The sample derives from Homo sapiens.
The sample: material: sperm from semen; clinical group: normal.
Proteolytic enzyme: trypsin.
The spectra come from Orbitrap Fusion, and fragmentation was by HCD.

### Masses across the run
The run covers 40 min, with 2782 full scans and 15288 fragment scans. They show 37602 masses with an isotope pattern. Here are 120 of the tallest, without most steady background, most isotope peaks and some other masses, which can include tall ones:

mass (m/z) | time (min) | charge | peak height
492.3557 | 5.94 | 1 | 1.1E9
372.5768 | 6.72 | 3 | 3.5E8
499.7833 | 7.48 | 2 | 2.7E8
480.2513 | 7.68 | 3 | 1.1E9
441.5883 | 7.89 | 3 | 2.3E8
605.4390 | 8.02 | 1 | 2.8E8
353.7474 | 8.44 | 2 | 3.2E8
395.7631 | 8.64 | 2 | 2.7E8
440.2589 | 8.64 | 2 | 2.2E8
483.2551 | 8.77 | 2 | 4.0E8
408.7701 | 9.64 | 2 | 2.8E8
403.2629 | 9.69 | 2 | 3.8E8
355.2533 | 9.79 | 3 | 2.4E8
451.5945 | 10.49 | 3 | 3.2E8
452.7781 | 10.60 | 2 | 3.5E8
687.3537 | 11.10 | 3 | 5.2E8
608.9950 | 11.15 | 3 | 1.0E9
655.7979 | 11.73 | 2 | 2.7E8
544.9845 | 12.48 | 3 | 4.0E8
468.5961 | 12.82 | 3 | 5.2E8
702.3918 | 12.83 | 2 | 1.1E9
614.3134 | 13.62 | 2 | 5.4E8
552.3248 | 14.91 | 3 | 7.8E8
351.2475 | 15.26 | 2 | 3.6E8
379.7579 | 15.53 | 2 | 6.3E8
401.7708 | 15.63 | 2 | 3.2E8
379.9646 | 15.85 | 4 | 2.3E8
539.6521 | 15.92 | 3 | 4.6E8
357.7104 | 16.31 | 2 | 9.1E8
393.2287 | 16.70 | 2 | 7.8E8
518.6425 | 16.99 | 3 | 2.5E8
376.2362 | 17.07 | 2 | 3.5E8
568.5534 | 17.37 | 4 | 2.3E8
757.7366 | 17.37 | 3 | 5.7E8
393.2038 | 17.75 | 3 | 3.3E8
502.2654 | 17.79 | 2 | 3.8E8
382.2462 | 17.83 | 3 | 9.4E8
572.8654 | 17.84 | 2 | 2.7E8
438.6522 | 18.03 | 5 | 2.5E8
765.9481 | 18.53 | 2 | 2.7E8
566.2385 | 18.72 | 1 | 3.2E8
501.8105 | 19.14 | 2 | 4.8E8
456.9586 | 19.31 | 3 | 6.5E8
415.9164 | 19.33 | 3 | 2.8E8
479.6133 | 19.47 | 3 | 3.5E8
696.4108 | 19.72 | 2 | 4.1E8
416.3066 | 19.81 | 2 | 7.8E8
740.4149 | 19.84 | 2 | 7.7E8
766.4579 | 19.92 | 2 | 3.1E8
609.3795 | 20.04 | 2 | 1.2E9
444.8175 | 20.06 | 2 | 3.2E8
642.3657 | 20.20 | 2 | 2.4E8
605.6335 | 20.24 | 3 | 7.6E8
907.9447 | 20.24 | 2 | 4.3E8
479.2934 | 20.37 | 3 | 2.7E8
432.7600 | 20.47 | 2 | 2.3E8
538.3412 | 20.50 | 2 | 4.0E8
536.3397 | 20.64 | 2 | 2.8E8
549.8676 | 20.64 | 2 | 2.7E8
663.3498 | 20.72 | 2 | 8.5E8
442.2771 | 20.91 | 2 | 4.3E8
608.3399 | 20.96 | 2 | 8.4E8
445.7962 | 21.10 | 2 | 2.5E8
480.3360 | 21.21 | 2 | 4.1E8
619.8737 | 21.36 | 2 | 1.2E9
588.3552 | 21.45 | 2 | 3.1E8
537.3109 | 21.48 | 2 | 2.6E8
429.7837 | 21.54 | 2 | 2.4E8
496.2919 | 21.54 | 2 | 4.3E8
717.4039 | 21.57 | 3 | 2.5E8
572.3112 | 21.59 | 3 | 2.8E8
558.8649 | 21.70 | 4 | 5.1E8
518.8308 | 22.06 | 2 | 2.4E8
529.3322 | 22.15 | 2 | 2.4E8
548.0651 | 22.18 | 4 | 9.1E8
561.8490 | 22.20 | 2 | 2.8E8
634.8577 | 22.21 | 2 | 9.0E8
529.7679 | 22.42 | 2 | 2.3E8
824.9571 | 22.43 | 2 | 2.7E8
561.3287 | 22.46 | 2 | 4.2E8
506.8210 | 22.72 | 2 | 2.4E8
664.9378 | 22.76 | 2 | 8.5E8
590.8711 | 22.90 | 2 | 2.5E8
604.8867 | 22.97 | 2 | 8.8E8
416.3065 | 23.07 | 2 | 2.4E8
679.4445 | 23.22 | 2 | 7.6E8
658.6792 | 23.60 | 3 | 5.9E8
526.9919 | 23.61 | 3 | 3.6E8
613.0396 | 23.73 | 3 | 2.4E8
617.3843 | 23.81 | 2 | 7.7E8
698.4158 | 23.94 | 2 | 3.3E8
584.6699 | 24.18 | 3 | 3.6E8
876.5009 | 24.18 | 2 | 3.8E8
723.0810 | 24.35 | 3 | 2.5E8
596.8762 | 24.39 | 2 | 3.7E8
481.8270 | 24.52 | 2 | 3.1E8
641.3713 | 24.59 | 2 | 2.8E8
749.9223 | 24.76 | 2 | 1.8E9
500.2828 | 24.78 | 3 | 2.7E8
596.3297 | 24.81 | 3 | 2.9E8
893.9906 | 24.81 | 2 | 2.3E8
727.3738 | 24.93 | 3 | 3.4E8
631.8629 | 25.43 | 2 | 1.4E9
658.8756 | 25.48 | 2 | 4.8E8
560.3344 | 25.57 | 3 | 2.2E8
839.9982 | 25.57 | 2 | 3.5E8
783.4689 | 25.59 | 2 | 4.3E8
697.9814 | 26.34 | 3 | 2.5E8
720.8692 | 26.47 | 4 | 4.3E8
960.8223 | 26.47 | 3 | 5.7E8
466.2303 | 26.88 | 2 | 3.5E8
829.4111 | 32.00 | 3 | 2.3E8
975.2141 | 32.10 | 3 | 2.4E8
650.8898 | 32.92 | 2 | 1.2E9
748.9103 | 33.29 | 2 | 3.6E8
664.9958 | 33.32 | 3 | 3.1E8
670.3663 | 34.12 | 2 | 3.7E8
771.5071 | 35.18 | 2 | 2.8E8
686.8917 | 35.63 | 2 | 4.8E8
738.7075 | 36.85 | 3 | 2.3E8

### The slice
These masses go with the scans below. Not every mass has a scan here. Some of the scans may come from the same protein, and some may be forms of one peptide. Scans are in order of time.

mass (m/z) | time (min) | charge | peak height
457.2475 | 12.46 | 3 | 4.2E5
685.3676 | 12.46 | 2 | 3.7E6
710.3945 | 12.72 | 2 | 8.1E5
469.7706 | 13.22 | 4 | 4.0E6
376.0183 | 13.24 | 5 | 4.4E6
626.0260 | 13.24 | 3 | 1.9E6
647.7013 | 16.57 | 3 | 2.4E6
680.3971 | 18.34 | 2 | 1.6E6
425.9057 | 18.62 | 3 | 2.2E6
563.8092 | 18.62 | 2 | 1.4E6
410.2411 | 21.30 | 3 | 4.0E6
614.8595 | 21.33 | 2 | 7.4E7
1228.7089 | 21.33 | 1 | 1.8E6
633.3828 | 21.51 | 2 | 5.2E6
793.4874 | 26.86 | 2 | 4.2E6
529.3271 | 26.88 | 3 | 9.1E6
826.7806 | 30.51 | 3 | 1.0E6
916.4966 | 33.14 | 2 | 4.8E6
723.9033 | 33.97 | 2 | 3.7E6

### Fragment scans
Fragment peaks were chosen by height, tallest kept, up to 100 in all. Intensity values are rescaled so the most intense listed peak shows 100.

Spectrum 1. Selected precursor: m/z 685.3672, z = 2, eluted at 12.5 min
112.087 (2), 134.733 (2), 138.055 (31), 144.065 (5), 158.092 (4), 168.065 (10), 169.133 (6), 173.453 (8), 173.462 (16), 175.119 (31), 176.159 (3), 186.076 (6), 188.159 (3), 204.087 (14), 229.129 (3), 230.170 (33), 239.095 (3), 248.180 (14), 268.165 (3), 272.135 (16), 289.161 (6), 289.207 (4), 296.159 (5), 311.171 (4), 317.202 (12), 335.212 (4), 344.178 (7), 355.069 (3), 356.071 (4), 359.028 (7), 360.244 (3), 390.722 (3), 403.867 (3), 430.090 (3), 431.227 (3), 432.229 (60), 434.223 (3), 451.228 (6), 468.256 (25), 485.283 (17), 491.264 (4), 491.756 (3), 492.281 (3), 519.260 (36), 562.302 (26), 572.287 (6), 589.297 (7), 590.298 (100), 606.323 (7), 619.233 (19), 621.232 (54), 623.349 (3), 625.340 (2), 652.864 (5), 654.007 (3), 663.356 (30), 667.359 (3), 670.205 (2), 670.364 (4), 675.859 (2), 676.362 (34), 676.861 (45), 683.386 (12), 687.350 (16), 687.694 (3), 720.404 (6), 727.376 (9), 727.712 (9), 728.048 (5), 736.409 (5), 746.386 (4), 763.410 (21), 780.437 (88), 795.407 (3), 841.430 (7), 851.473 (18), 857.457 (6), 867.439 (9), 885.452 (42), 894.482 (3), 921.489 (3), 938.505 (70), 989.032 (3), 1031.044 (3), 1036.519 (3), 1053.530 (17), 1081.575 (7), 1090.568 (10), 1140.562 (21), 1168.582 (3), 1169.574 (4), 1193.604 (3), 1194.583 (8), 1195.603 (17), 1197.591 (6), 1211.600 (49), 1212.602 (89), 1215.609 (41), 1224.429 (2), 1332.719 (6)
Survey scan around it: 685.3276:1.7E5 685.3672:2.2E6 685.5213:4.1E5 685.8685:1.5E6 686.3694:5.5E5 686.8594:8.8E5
Assignments: [(175.119, "y1"), (289.161, "y2"), (485.283, "y4"), (683.386, "y6"), (780.437, "y7"), (390.722, "y7^2"), (851.473, "y8"), (938.505, "y9"), (1053.530, "y10"), (317.202, "b1"), (432.229, "b2"), (519.260, "b3"), (590.298, "b4"), (687.350, "b5"), (885.452, "b7"), (1081.575, "b9"), (158.092, "y1-NH3"), (272.135, "y2-NH3"), (468.256, "y4-NH3"), (763.410, "y7-NH3"), (572.287, "b4-H2O"), (867.439, "b7-H2O"), (289.207, "a1"), (491.264, "a3"), (562.302, "a4"), (857.457, "a7"), (676.362, "prec-H2O^2"), (296.159, "PPT internal"), (311.171, "PVN internal"), (492.281, "PPTPV internal"), (606.323, "PPTPVN internal"), (112.087, "imm. R-NH3"), (230.170, "intact tag"), (676.861, "prec-H2O^2 iso1")]
Candidate peptides:
1) [TMT6plex]-SDSAPPTPVNR - 99%
Protein: Ral GTPase-activating protein subunit beta (RALGAPB, Q86X10)

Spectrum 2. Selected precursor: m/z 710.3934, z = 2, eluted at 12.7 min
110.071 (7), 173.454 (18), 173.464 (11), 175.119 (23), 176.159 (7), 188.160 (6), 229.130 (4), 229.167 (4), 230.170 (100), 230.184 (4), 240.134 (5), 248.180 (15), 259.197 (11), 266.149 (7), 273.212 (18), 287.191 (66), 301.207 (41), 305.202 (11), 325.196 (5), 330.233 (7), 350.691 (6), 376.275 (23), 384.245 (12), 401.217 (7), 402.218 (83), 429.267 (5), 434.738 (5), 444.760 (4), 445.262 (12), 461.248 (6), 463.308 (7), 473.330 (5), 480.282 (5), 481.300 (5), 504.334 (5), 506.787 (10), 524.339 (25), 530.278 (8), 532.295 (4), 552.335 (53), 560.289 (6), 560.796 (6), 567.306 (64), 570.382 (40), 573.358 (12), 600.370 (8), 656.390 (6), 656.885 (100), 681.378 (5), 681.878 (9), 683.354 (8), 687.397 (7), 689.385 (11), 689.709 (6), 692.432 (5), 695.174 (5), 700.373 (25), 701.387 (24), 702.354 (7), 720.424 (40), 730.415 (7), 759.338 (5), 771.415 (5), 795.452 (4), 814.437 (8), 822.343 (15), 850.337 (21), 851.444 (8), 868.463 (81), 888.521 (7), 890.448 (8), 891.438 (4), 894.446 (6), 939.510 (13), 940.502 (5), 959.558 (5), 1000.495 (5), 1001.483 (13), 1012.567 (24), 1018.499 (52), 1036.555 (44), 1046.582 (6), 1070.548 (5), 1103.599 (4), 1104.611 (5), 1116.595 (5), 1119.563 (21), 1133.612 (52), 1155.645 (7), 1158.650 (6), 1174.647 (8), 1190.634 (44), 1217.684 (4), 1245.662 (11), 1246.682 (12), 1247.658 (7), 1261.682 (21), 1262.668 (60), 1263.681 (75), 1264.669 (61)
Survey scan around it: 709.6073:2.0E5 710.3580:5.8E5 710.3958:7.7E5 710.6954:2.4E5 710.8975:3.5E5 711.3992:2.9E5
Assignments: [(175.119, "y1"), (461.248, "y5"), (700.373, "y8"), (350.691, "y8^2"), (771.415, "y9"), (868.463, "y10"), (434.738, "y10^2"), (939.510, "y11"), (1036.555, "y12"), (1133.612, "y13"), (567.306, "y13^2"), (287.191, "b1"), (384.245, "b2"), (481.300, "b3"), (552.335, "b4"), (720.424, "b6"), (888.521, "b8"), (959.558, "b9"), (1046.582, "b10"), (1103.599, "b11"), (1174.647, "b12"), (1245.662, "b13"), (229.130, "y2-NH3"), (683.354, "y8-NH3"), (851.444, "y10-NH3"), (1116.595, "y13-NH3"), (259.197, "a1"), (524.339, "a4"), (692.432, "a6"), (1217.684, "a13"), (701.387, "prec-H2O^2"), (240.134, "APA internal"), (266.149, "PPA internal"), (230.170, "intact tag"), (1104.611, "b11 iso1")]
Candidate peptides:
1) [TMT6plex]-GPPAPAPAASGAAR - 90%
Protein: Membrane progestin receptor epsilon (PAQR9, Q6ZVX9)

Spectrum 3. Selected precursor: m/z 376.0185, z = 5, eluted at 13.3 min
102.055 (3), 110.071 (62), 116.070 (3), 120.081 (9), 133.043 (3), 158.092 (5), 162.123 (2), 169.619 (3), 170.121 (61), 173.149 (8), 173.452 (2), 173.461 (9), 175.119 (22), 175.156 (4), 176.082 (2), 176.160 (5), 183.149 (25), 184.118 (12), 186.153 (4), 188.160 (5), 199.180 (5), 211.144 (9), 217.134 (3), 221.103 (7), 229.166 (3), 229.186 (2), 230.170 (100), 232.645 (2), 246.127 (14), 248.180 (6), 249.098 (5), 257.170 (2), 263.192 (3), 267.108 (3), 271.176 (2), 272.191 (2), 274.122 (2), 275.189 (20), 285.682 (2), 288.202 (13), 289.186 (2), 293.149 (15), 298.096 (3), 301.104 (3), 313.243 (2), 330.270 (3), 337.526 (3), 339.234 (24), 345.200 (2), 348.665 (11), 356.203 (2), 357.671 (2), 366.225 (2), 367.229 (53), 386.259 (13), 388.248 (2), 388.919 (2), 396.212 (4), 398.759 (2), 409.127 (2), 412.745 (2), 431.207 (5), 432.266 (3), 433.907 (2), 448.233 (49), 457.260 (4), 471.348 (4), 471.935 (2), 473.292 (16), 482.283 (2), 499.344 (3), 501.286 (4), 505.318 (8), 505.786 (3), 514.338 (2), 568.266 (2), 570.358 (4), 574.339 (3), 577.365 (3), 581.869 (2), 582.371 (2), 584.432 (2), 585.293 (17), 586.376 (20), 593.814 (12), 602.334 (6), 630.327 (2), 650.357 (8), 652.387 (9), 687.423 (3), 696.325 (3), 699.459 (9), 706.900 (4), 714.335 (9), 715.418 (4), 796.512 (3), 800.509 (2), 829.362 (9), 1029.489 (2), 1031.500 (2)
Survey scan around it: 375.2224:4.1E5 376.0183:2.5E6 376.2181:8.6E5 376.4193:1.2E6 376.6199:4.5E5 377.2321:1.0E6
Assignments: [(175.119, "y1"), (288.202, "y2"), (448.233, "y3"), (585.293, "y4"), (293.149, "y4^2"), (714.335, "y5"), (357.671, "y5^2"), (829.362, "y6"), (593.814, "y7^2"), (396.212, "y7^3"), (650.357, "y8^2"), (433.907, "y8^3"), (706.900, "y9^2"), (367.229, "b1"), (184.118, "b1^2"), (232.645, "b2^2"), (577.365, "b3"), (289.186, "b3^2"), (581.869, "b6^2"), (388.248, "b6^3"), (158.092, "y1-NH3"), (271.176, "y2-NH3"), (431.207, "y3-NH3"), (568.266, "y4-NH3"), (696.325, "y5-H2O"), (348.665, "y5-H2O^2"), (339.234, "a1"), (183.149, "PL-CO internal"), (211.144, "PL internal"), (246.127, "C[Carbamidomethyl]I-CO internal"), (249.098, "EH-H2O internal"), (267.108, "EH internal"), (274.122, "C[Carbamidomethyl]I internal"), (298.096, "HC[Carbamidomethyl] internal"), (471.348, "IK[TMT6plex] internal"), (473.292, "K[TMT6plex]D internal"), (584.432, "LIK[TMT6plex] internal"), (586.376, "IK[TMT6plex]D internal"), (602.334, "K[TMT6plex]DE internal"), (699.459, "LIK[TMT6plex]D internal"), (715.418, "IK[TMT6plex]DE internal"), (796.512, "PLIK[TMT6plex]D internal"), (102.055, "imm. E"), (110.071, "imm. H"), (133.043, "imm. C(cam)"), (230.170, "intact tag"), (582.371, "b6^2 iso1")]
Candidate peptides:
1) [TMT6plex]-HPLIK[TMT6plex]DEHC[Carbamidomethyl]IR - 99%
Protein: Dynein axonemal heavy chain 10 (DNAH10, Q8IVF4)

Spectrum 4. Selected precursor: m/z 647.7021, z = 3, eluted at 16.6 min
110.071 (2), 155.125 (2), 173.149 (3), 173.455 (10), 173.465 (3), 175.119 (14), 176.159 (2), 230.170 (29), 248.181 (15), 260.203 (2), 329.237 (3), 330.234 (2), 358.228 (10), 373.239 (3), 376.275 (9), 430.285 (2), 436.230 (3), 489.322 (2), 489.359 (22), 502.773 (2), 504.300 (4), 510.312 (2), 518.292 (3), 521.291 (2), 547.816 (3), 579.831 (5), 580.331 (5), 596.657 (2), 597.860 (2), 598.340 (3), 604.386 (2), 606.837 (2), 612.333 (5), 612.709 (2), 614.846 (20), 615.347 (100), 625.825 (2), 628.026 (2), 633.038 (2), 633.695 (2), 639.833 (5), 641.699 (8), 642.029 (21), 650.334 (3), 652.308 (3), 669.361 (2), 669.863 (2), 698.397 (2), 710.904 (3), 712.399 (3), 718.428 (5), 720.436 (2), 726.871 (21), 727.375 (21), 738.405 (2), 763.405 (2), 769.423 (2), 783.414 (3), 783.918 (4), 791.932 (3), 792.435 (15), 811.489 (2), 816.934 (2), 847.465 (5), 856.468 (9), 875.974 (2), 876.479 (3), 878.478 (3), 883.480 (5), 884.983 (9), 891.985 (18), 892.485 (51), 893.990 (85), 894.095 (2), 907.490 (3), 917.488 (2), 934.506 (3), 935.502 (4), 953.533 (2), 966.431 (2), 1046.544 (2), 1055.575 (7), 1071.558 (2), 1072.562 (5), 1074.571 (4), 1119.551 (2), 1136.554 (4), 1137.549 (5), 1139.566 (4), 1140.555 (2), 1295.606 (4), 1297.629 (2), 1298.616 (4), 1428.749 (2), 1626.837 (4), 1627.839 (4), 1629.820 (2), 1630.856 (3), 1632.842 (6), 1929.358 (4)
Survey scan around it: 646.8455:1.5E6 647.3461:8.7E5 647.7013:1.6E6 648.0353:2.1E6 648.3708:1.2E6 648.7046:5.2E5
Assignments: [(376.275, "y1"), (489.359, "y2"), (604.386, "y3"), (718.428, "y4"), (847.465, "y5"), (934.506, "y6"), (710.904, "y8^2"), (792.435, "y9^2"), (358.228, "b1"), (521.291, "b2"), (650.334, "b3"), (504.300, "b4^2"), (547.816, "b5^2"), (612.333, "b6^2"), (669.361, "b7^2"), (726.871, "b8^2"), (783.414, "b9^2"), (783.918, "y9-NH3^2"), (330.234, "a1"), (641.699, "prec-H2O^3"), (642.029, "prec-NH3^3"), (230.170, "intact tag"), (669.863, "b7^2 iso1"), (727.375, "b8^2 iso1")]
Candidate peptides:
1) [TMT6plex]-QYEK[TMT6plex]SENDLK[TMT6plex] - 99%
Protein: 26S proteasome regulatory subunit 10B (PSMC6, P62333)

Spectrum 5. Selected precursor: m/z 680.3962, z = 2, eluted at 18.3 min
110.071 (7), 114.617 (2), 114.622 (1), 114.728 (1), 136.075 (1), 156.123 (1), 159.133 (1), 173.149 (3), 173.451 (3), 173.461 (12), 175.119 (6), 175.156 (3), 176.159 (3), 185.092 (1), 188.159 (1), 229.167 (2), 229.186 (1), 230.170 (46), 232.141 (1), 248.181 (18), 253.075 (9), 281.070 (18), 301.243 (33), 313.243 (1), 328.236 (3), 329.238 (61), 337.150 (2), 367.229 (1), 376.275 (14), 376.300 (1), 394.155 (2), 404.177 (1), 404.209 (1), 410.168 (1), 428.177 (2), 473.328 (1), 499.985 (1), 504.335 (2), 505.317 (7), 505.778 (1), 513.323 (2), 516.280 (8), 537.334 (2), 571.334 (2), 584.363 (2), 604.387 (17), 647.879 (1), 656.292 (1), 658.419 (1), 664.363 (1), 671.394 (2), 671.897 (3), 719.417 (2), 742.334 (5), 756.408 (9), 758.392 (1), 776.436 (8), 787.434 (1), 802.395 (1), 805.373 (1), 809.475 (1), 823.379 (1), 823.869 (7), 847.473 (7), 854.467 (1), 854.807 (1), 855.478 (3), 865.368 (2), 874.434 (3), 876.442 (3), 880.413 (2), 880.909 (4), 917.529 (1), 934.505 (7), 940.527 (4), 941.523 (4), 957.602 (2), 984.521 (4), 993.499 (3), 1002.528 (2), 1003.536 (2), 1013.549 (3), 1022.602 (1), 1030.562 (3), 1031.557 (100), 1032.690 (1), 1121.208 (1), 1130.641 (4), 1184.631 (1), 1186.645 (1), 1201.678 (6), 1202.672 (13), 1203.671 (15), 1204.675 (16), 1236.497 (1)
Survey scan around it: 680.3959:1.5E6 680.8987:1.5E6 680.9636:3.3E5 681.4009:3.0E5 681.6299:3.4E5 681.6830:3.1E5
Assignments: [(376.275, "y1"), (505.317, "y2"), (604.387, "y3"), (719.417, "y4"), (776.436, "y5"), (847.473, "y6"), (934.505, "y7"), (1031.557, "y8"), (516.280, "y8^2"), (329.238, "b1"), (513.323, "b3"), (584.363, "b4"), (756.408, "b6"), (855.478, "b7"), (984.521, "b8"), (1013.549, "y8-H2O"), (301.243, "a1"), (671.394, "prec-H2O^2"), (185.092, "PS internal"), (428.177, "PSAGD internal"), (230.170, "intact tag"), (671.897, "prec-H2O^2 iso1")]
Candidate peptides:
1) [TMT6plex]-VPSAGDVEK[TMT6plex] - 99%
Protein: Mitochondrial import receptor subunit TOM34 (TOMM34, Q15785)

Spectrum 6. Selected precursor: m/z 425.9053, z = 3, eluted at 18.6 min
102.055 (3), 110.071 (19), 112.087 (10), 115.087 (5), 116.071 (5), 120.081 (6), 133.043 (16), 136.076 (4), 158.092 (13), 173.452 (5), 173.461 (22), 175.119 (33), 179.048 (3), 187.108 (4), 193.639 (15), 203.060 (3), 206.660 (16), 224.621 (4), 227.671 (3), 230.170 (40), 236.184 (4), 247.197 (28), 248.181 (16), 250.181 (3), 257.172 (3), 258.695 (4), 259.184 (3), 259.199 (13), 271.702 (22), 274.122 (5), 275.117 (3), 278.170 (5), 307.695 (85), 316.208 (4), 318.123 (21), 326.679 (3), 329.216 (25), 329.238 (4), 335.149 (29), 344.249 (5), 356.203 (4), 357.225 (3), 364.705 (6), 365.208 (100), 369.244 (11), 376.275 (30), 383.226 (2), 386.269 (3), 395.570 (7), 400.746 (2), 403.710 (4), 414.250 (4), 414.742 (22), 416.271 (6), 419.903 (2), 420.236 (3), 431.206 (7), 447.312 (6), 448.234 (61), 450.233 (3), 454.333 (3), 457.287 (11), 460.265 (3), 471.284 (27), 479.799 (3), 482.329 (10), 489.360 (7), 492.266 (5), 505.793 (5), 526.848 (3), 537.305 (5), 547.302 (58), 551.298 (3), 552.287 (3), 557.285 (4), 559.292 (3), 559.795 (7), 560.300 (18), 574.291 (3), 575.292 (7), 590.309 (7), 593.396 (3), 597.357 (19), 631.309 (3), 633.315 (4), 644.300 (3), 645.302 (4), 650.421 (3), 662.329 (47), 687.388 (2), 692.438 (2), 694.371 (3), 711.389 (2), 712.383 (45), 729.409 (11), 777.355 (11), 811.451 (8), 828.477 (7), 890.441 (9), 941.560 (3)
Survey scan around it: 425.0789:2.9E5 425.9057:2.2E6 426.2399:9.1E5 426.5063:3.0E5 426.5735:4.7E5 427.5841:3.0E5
Assignments: [(175.119, "y1"), (335.149, "y2"), (448.234, "y3"), (224.621, "y3^2"), (547.302, "y4"), (662.329, "y5"), (777.355, "y6"), (890.441, "y7"), (386.269, "b1"), (193.639, "b1^2"), (250.181, "b2^2"), (307.695, "b3^2"), (729.409, "b4"), (365.208, "b4^2"), (828.477, "b5"), (414.742, "b5^2"), (941.560, "b6"), (471.284, "b6^2"), (551.298, "b7^2"), (158.092, "y1-NH3"), (318.123, "y2-NH3"), (431.206, "y3-NH3"), (645.302, "y5-NH3"), (482.329, "b2-NH3"), (597.357, "b3-NH3"), (712.383, "b4-NH3"), (356.203, "b4-H2O^2"), (811.451, "b5-NH3"), (419.903, "prec-H2O^3"), (274.122, "LC[Carbamidomethyl] internal"), (112.087, "imm. R-NH3"), (133.043, "imm. C(cam)"), (230.170, "intact tag"), (420.236, "prec-H2O^3 iso1")]
Candidate peptides:
1) [TMT6plex]-RIDDVLC[Carbamidomethyl]R - 99%
Protein: Dynein axonemal heavy chain 10 (DNAH10, Q8IVF4)

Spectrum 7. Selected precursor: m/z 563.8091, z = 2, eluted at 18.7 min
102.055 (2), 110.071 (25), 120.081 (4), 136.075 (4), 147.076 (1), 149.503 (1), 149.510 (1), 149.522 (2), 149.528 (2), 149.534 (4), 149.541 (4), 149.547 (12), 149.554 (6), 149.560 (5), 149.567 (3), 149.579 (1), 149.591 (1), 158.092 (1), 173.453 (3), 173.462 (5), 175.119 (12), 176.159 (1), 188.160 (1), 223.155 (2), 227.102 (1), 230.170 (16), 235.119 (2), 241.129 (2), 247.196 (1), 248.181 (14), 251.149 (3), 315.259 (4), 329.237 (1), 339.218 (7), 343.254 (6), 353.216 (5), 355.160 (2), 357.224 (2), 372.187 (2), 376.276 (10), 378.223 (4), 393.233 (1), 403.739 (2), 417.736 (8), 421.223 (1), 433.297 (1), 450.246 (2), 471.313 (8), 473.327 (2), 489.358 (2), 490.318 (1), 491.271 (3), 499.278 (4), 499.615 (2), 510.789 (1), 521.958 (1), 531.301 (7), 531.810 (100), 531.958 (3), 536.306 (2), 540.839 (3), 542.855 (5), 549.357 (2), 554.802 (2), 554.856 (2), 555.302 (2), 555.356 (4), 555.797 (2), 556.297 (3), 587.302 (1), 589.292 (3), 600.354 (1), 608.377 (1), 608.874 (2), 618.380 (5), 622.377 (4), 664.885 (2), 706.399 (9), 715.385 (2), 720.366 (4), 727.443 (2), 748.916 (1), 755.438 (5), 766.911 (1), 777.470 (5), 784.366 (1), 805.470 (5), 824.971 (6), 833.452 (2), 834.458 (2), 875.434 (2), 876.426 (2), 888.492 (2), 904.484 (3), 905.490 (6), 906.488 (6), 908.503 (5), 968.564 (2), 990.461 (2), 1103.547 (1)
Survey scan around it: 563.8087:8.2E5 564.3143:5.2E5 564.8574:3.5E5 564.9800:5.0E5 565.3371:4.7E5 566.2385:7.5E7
Assignments: [(175.119, "y1"), (421.223, "y3"), (784.366, "y6"), (343.254, "b1"), (706.399, "b4"), (805.470, "b5"), (158.092, "y1-NH3"), (357.224, "y3-CH4SO"), (720.366, "y6-CH4SO"), (315.259, "a1"), (549.357, "a3"), (777.470, "a5"), (531.810, "prec-CH4SO^2"), (554.802, "prec-H2O^2"), (555.302, "prec-NH3^2"), (102.055, "imm. E"), (136.075, "imm. Y"), (230.170, "intact tag")]
Candidate peptides:
1) [TMT6plex]-IAYEVM[Oxidation]R - 35%
2) anything else - 65%
Protein: Dynein axonemal heavy chain 10 (DNAH10, Q8IVF4), if the peptide is right

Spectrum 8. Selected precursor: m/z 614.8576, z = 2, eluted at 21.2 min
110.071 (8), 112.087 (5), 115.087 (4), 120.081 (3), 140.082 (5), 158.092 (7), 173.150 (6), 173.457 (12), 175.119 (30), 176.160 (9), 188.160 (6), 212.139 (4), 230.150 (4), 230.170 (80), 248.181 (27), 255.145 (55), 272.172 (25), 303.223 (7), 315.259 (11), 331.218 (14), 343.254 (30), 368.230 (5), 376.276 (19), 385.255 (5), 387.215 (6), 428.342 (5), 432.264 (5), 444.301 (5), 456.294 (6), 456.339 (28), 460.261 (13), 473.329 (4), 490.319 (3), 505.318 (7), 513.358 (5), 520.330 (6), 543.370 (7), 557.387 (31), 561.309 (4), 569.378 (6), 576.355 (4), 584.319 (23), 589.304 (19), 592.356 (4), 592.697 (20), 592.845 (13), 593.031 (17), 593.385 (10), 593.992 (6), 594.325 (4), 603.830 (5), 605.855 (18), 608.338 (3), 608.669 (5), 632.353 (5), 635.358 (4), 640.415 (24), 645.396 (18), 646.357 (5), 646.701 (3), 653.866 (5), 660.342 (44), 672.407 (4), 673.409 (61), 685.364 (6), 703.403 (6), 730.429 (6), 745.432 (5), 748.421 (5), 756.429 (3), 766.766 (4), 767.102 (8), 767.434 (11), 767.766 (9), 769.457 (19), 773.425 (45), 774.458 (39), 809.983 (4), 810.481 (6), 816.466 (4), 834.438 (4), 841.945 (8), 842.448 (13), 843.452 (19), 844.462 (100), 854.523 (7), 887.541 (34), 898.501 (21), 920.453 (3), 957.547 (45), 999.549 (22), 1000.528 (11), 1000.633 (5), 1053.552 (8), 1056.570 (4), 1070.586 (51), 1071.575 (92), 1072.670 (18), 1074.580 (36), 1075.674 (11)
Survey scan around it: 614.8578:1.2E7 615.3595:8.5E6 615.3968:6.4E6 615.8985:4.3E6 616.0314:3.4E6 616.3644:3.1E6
Assignments: [(175.119, "y1"), (272.172, "y2"), (385.255, "y3"), (456.294, "y4"), (569.378, "y5"), (640.415, "y6"), (769.457, "y7"), (898.501, "y8"), (331.218, "b1"), (460.261, "b2"), (589.304, "b3"), (660.342, "b4"), (773.425, "b5"), (844.462, "b6"), (957.547, "b7"), (158.092, "y1-NH3"), (255.145, "y2-NH3"), (368.230, "y3-NH3"), (303.223, "a1"), (432.264, "a2"), (561.309, "a3"), (745.432, "a5"), (816.466, "a6"), (605.855, "prec-H2O^2"), (112.087, "imm. R-NH3"), (230.170, "intact tag")]
Candidate peptides:
1) [TMT6plex]-TEEALALPR - 99%
Protein: Bifunctional epoxide hydrolase 2 (EPHX2, P34913)

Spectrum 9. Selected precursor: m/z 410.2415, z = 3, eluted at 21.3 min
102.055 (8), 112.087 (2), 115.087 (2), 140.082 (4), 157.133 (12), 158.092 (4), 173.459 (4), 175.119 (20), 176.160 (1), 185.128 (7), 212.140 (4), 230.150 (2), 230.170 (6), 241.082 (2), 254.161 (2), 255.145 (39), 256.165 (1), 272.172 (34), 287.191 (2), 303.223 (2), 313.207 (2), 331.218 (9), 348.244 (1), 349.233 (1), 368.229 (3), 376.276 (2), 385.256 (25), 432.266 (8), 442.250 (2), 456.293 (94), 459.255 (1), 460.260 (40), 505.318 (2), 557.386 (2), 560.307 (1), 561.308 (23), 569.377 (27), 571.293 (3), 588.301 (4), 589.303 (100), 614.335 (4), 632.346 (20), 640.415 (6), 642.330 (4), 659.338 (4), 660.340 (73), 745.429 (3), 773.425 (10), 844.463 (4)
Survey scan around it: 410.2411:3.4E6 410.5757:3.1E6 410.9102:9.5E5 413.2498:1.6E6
Same neutral mass as scan 8, at another charge and at about the same time. Shared peaks include scan 8's b5, b6, y1, y2, y3, y4, y5 and y6.
Assignments: [(175.119, "y1"), (272.172, "y2"), (385.256, "y3"), (456.293, "y4"), (569.377, "y5"), (640.415, "y6"), (331.218, "b1"), (460.260, "b2"), (589.303, "b3"), (660.340, "b4"), (773.425, "b5"), (844.463, "b6"), (158.092, "y1-NH3"), (254.161, "y2-H2O"), (255.145, "y2-NH3"), (368.229, "y3-NH3"), (442.250, "b2-H2O"), (571.293, "b3-H2O"), (642.330, "b4-H2O"), (303.223, "a1"), (432.266, "a2"), (561.308, "a3"), (632.346, "a4"), (745.429, "a5"), (157.133, "AL-CO internal"), (185.128, "AL internal"), (256.165, "ALA internal"), (102.055, "imm. E"), (112.087, "imm. R-NH3"), (230.170, "intact tag")]
Candidate peptides:
1) [TMT6plex]-TEEALALPR - 99%
Protein: Bifunctional epoxide hydrolase 2 (EPHX2, P34913)

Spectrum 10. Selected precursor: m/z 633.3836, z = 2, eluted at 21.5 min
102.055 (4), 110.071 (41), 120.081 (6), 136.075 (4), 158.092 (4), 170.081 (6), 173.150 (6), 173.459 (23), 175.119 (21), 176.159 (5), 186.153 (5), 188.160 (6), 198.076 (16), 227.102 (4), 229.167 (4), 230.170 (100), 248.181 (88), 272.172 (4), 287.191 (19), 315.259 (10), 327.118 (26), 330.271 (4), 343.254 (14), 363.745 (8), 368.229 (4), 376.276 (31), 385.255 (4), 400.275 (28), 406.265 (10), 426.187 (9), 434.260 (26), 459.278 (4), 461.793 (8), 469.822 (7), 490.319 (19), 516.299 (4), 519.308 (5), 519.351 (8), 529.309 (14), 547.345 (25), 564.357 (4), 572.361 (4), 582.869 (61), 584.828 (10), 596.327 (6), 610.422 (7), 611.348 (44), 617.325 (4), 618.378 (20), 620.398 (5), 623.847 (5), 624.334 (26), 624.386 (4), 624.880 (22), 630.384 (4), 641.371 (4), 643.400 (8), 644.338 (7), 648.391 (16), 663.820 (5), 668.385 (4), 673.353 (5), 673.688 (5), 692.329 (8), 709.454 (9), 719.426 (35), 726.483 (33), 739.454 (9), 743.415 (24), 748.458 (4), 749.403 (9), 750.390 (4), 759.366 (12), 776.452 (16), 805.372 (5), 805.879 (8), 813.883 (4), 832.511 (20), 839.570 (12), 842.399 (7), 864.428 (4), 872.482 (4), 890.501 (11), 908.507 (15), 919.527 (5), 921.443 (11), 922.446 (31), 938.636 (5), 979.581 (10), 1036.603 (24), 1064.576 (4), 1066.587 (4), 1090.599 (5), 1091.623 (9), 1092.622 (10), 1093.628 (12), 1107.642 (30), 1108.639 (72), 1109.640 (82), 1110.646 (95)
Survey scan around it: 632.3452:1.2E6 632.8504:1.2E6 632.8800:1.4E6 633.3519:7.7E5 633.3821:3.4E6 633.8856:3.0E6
Assignments: [(376.276, "y1"), (490.319, "y2"), (618.378, "y3"), (719.426, "y4"), (832.511, "y5"), (979.581, "y6"), (287.191, "b1"), (434.260, "b2"), (547.345, "b3"), (648.391, "b4"), (776.452, "b5"), (890.501, "b6"), (630.384, "b4-H2O"), (872.482, "b6-H2O"), (406.265, "a2"), (519.351, "a3"), (620.398, "a4"), (748.458, "a5"), (624.386, "prec-H2O^2"), (120.081, "imm. F"), (230.170, "intact tag")]
Candidate peptides:
1) [TMT6plex]-GFLTQNK[TMT6plex] - 99%
Protein: Four and a half LIM domains protein 5 (FHL5, Q5TD97)

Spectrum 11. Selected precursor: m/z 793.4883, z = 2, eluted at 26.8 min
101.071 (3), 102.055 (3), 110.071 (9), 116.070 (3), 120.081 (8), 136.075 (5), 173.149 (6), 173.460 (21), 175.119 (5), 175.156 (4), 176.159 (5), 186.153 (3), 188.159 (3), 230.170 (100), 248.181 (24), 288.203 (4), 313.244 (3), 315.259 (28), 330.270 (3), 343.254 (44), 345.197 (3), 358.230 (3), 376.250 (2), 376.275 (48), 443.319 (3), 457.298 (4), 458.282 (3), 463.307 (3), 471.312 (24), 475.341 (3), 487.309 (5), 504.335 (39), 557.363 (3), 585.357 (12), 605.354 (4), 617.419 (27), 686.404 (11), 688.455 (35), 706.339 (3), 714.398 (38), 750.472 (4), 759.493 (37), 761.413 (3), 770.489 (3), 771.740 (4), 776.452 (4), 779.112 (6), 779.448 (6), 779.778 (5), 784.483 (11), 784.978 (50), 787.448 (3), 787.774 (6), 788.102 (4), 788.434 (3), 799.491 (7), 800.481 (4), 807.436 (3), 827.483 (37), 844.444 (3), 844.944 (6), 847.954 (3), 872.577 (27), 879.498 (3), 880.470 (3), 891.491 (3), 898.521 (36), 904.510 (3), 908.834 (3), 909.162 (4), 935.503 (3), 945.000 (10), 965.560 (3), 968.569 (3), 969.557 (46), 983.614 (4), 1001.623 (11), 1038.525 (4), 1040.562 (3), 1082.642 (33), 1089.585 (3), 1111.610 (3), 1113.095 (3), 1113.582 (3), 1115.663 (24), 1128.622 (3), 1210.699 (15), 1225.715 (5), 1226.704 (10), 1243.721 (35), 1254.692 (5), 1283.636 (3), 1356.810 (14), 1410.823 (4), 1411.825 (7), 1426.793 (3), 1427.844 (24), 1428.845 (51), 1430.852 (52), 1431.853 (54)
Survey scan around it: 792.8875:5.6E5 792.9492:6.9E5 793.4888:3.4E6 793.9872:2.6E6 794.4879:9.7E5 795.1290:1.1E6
Assignments: [(376.275, "y1"), (504.335, "y2"), (617.419, "y3"), (688.455, "y4"), (759.493, "y5"), (872.577, "y6"), (1001.623, "y7"), (1115.663, "y8"), (1243.721, "y9"), (343.254, "b1"), (471.312, "b2"), (585.357, "b3"), (714.398, "b4"), (827.483, "b5"), (898.521, "b6"), (969.557, "b7"), (1082.642, "b8"), (1210.699, "b9"), (487.309, "y2-NH3"), (983.614, "y7-H2O"), (1225.715, "y9-H2O"), (1226.704, "y9-NH3"), (315.259, "a1"), (443.319, "a2"), (557.363, "a3"), (686.404, "a4"), (799.491, "a5"), (784.483, "prec-H2O^2"), (784.978, "prec-NH3^2"), (101.071, "imm. Q"), (102.055, "imm. E"), (230.170, "intact tag")]
Candidate peptides:
1) [TMT6plex]-IQNELAAIQK[TMT6plex] - 99%
Protein: Dynein axonemal heavy chain 10 (DNAH10, Q8IVF4)

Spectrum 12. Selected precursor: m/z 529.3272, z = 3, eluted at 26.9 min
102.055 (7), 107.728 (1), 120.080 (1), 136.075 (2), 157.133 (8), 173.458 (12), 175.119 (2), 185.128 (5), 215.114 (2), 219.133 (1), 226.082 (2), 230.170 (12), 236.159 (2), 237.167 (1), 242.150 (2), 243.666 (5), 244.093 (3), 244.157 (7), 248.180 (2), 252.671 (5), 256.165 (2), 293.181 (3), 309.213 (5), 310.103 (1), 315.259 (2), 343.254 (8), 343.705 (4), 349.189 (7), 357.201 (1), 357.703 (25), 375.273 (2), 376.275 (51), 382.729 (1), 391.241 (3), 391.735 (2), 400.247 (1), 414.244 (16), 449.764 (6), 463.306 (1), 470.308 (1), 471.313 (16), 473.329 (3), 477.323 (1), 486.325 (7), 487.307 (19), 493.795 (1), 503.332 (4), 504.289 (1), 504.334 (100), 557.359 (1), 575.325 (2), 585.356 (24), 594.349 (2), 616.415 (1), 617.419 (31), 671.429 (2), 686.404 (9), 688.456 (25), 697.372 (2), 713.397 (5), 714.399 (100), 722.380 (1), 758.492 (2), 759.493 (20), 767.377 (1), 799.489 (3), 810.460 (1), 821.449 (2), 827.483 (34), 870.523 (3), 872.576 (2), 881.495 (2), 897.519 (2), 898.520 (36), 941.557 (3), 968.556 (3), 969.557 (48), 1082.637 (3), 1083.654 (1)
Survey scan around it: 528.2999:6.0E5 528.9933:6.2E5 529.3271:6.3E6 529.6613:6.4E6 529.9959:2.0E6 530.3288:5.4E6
Same neutral mass as scan 11, at another charge and at about the same time. Shared peaks include that scan's b7, b8, y1, y2, y3, y4, y5 and y6.
Assignments: [(376.275, "y1"), (504.334, "y2"), (252.671, "y2^2"), (617.419, "y3"), (309.213, "y3^2"), (688.456, "y4"), (759.493, "y5"), (872.576, "y6"), (343.254, "b1"), (471.313, "b2"), (585.356, "b3"), (714.399, "b4"), (827.483, "b5"), (898.520, "b6"), (969.557, "b7"), (1082.637, "b8"), (486.325, "y2-H2O"), (487.307, "y2-NH3"), (244.157, "y2-NH3^2"), (671.429, "y4-NH3"), (697.372, "b4-NH3"), (810.460, "b5-NH3"), (881.495, "b6-NH3"), (315.259, "a1"), (557.359, "a3"), (686.404, "a4"), (799.489, "a5"), (870.523, "a6"), (941.557, "a7"), (157.133, "LA-CO internal"), (185.128, "LA internal"), (226.082, "NE-H2O internal"), (242.150, "IQ internal"), (244.093, "NE internal"), (256.165, "LAA internal"), (102.055, "imm. E"), (230.170, "intact tag")]
Candidate peptides:
1) [TMT6plex]-IQNELAAIQK[TMT6plex] - 99%
Protein: Dynein axonemal heavy chain 10 (DNAH10, Q8IVF4)

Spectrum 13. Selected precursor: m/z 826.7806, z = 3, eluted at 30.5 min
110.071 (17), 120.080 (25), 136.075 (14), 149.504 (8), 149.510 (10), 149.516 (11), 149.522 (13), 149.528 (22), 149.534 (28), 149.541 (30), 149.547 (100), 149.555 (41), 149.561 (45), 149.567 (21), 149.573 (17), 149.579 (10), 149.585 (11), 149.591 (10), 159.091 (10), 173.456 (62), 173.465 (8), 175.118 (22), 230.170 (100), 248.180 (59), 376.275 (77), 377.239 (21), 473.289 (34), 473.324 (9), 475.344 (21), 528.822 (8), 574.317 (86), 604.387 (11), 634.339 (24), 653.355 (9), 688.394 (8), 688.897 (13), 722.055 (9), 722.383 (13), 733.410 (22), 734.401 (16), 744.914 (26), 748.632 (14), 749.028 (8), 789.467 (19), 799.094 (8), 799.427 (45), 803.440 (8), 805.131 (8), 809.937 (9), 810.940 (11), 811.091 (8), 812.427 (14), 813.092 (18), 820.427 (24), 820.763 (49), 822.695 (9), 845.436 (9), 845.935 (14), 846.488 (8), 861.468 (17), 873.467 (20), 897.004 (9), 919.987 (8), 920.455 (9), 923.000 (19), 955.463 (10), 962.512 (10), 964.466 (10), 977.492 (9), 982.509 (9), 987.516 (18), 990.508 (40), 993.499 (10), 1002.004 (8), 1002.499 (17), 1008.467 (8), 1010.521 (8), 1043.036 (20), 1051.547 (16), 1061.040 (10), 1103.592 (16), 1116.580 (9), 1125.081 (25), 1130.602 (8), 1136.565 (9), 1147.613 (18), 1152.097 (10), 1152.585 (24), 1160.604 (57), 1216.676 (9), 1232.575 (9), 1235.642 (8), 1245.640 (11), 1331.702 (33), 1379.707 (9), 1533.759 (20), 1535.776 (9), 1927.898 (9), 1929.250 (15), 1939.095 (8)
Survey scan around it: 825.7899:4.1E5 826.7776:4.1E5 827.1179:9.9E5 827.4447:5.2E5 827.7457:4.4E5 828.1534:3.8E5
Assignments: [(376.275, "y1"), (475.344, "y2"), (604.387, "y3"), (789.467, "y5"), (473.289, "y6^2"), (574.317, "y8^2"), (744.914, "y11^2"), (873.467, "y13^2"), (923.000, "y14^2"), (987.516, "y15^2"), (1051.547, "y16^2"), (377.239, "b1"), (634.339, "b3"), (733.410, "b4"), (861.468, "b5"), (990.508, "b6"), (1103.592, "b7"), (1216.676, "b8"), (1331.702, "b9"), (1533.759, "b11"), (845.436, "b12^2"), (1002.499, "b15^2"), (1130.602, "y8-NH3"), (993.499, "b15-H2O^2"), (962.512, "a6"), (120.080, "imm. F"), (230.170, "intact tag"), (845.935, "b12^2 iso1")]
Candidate peptides:
1) [TMT6plex]-FQEVQEILDSDRGQEVK[TMT6plex] - 99%
Protein: Dynein axonemal heavy chain 10 (DNAH10, Q8IVF4)

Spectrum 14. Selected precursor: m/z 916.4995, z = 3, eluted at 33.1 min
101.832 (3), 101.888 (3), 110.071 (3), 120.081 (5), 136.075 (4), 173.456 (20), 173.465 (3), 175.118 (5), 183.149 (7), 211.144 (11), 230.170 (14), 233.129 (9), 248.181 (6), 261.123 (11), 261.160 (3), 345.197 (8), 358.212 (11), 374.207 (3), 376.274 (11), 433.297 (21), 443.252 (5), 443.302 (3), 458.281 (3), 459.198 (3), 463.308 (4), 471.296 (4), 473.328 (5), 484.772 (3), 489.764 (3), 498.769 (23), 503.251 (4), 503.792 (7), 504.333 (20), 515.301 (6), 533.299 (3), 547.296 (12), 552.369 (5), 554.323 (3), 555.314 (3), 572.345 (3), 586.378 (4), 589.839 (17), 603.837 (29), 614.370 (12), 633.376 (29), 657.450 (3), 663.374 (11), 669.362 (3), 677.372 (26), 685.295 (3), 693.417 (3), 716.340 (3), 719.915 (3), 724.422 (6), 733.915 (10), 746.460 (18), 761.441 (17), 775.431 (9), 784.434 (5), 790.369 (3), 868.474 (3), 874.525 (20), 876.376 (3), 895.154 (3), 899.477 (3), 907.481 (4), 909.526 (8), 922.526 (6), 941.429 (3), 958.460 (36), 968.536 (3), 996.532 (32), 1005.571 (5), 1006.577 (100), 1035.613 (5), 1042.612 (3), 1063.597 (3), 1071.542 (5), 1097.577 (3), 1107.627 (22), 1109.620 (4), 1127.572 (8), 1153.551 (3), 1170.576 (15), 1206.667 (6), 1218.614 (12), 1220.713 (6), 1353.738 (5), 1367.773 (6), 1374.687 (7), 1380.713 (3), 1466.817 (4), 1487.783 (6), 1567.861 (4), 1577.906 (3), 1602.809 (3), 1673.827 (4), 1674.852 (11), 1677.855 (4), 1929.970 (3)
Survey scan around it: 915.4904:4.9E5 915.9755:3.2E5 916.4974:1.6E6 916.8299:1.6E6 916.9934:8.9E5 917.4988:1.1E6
Assignments: nothing assigned
Candidate peptides: not identified

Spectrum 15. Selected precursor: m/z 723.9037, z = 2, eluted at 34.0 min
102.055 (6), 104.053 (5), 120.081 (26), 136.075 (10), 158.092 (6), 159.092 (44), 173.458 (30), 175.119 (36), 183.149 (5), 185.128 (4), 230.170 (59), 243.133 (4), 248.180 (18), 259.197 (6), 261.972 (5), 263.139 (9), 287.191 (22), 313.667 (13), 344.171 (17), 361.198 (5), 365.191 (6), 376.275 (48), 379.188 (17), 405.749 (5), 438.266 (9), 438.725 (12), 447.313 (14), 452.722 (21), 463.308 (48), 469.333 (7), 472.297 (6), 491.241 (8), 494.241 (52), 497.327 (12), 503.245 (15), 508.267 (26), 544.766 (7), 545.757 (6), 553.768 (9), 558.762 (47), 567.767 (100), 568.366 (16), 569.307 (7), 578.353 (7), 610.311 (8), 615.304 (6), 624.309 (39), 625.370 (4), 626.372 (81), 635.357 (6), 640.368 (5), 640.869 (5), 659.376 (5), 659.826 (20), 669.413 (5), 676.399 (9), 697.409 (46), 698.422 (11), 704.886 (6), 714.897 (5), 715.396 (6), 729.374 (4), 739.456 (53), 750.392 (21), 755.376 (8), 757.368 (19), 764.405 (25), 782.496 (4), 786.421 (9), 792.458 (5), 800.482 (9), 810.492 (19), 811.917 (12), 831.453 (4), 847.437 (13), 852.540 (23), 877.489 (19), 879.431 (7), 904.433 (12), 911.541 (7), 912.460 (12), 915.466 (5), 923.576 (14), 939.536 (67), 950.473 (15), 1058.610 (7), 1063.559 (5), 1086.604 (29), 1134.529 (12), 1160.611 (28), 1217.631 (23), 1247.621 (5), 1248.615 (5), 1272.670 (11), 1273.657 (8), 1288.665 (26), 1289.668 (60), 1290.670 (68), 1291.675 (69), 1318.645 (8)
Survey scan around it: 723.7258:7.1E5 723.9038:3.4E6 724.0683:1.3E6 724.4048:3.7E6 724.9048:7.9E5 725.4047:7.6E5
Assignments: [(175.119, "y1"), (361.198, "y2"), (508.267, "y3"), (750.392, "y5"), (879.431, "y6"), (950.473, "y7"), (1063.559, "y8"), (1160.611, "y9"), (287.191, "b1"), (497.327, "b3"), (568.366, "b4"), (697.409, "b5"), (810.492, "b6"), (939.536, "b7"), (1086.604, "b8"), (158.092, "y1-NH3"), (344.171, "y2-NH3"), (491.241, "y3-NH3"), (259.197, "a1"), (469.333, "a3"), (669.413, "a5"), (782.496, "a6"), (911.541, "a7"), (1058.610, "a8"), (714.897, "prec-H2O^2"), (102.055, "imm. E"), (120.081, "imm. F"), (159.092, "imm. W"), (230.170, "intact tag"), (715.396, "prec-H2O^2 iso1")]
Candidate peptides:
1) [TMT6plex]-GPLAEIEFWR - 99%
Protein: Dynein axonemal heavy chain 10 (DNAH10, Q8IVF4)

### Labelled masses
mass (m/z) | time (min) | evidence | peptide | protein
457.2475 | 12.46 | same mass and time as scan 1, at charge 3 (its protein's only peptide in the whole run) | [TMT6plex]-SDSAPPTPVNR | RALGAPB (rests on one peptide)
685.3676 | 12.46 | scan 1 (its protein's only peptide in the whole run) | [TMT6plex]-SDSAPPTPVNR | RALGAPB (rests on one peptide)
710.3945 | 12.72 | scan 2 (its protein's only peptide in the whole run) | [TMT6plex]-GPPAPAPAASGAAR | PAQR9 (rests on one peptide)
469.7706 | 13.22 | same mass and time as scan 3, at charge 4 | [TMT6plex]-HPLIK[TMT6plex]DEHC[Carbamidomethyl]IR | DNAH10
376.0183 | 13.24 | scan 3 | [TMT6plex]-HPLIK[TMT6plex]DEHC[Carbamidomethyl]IR | DNAH10
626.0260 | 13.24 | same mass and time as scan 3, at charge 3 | [TMT6plex]-HPLIK[TMT6plex]DEHC[Carbamidomethyl]IR | DNAH10
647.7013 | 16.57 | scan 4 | [TMT6plex]-QYEK[TMT6plex]SENDLK[TMT6plex] | PSMC6
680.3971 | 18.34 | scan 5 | [TMT6plex]-VPSAGDVEK[TMT6plex] | TOMM34
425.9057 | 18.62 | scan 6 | [TMT6plex]-RIDDVLC[Carbamidomethyl]R | DNAH10
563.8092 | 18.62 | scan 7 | [TMT6plex]-IAYEVM[Oxidation]R (only a guess) | DNAH10, if the peptide is right
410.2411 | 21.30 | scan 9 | [TMT6plex]-TEEALALPR | EPHX2
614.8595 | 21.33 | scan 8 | [TMT6plex]-TEEALALPR | EPHX2
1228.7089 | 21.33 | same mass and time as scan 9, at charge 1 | [TMT6plex]-TEEALALPR | EPHX2
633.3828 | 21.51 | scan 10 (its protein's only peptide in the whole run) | [TMT6plex]-GFLTQNK[TMT6plex] | FHL5 (rests on one peptide)
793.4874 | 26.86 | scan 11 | [TMT6plex]-IQNELAAIQK[TMT6plex] | DNAH10
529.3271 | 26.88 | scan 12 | [TMT6plex]-IQNELAAIQK[TMT6plex] | DNAH10
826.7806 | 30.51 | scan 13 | [TMT6plex]-FQEVQEILDSDRGQEVK[TMT6plex] | DNAH10
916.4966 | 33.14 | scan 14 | not assigned | -
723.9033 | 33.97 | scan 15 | [TMT6plex]-GPLAEIEFWR | DNAH10

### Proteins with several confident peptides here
- Scans 3, 6, 11, 12, 13 and 15: 5 peptides of Dynein axonemal heavy chain 10 (DNAH10, Q8IVF4). These scans cover residues 275-284, 501-508, 589-605, 1038-1048 and 3278-3287 of its 4471 residues. Scan 7 may belong here too.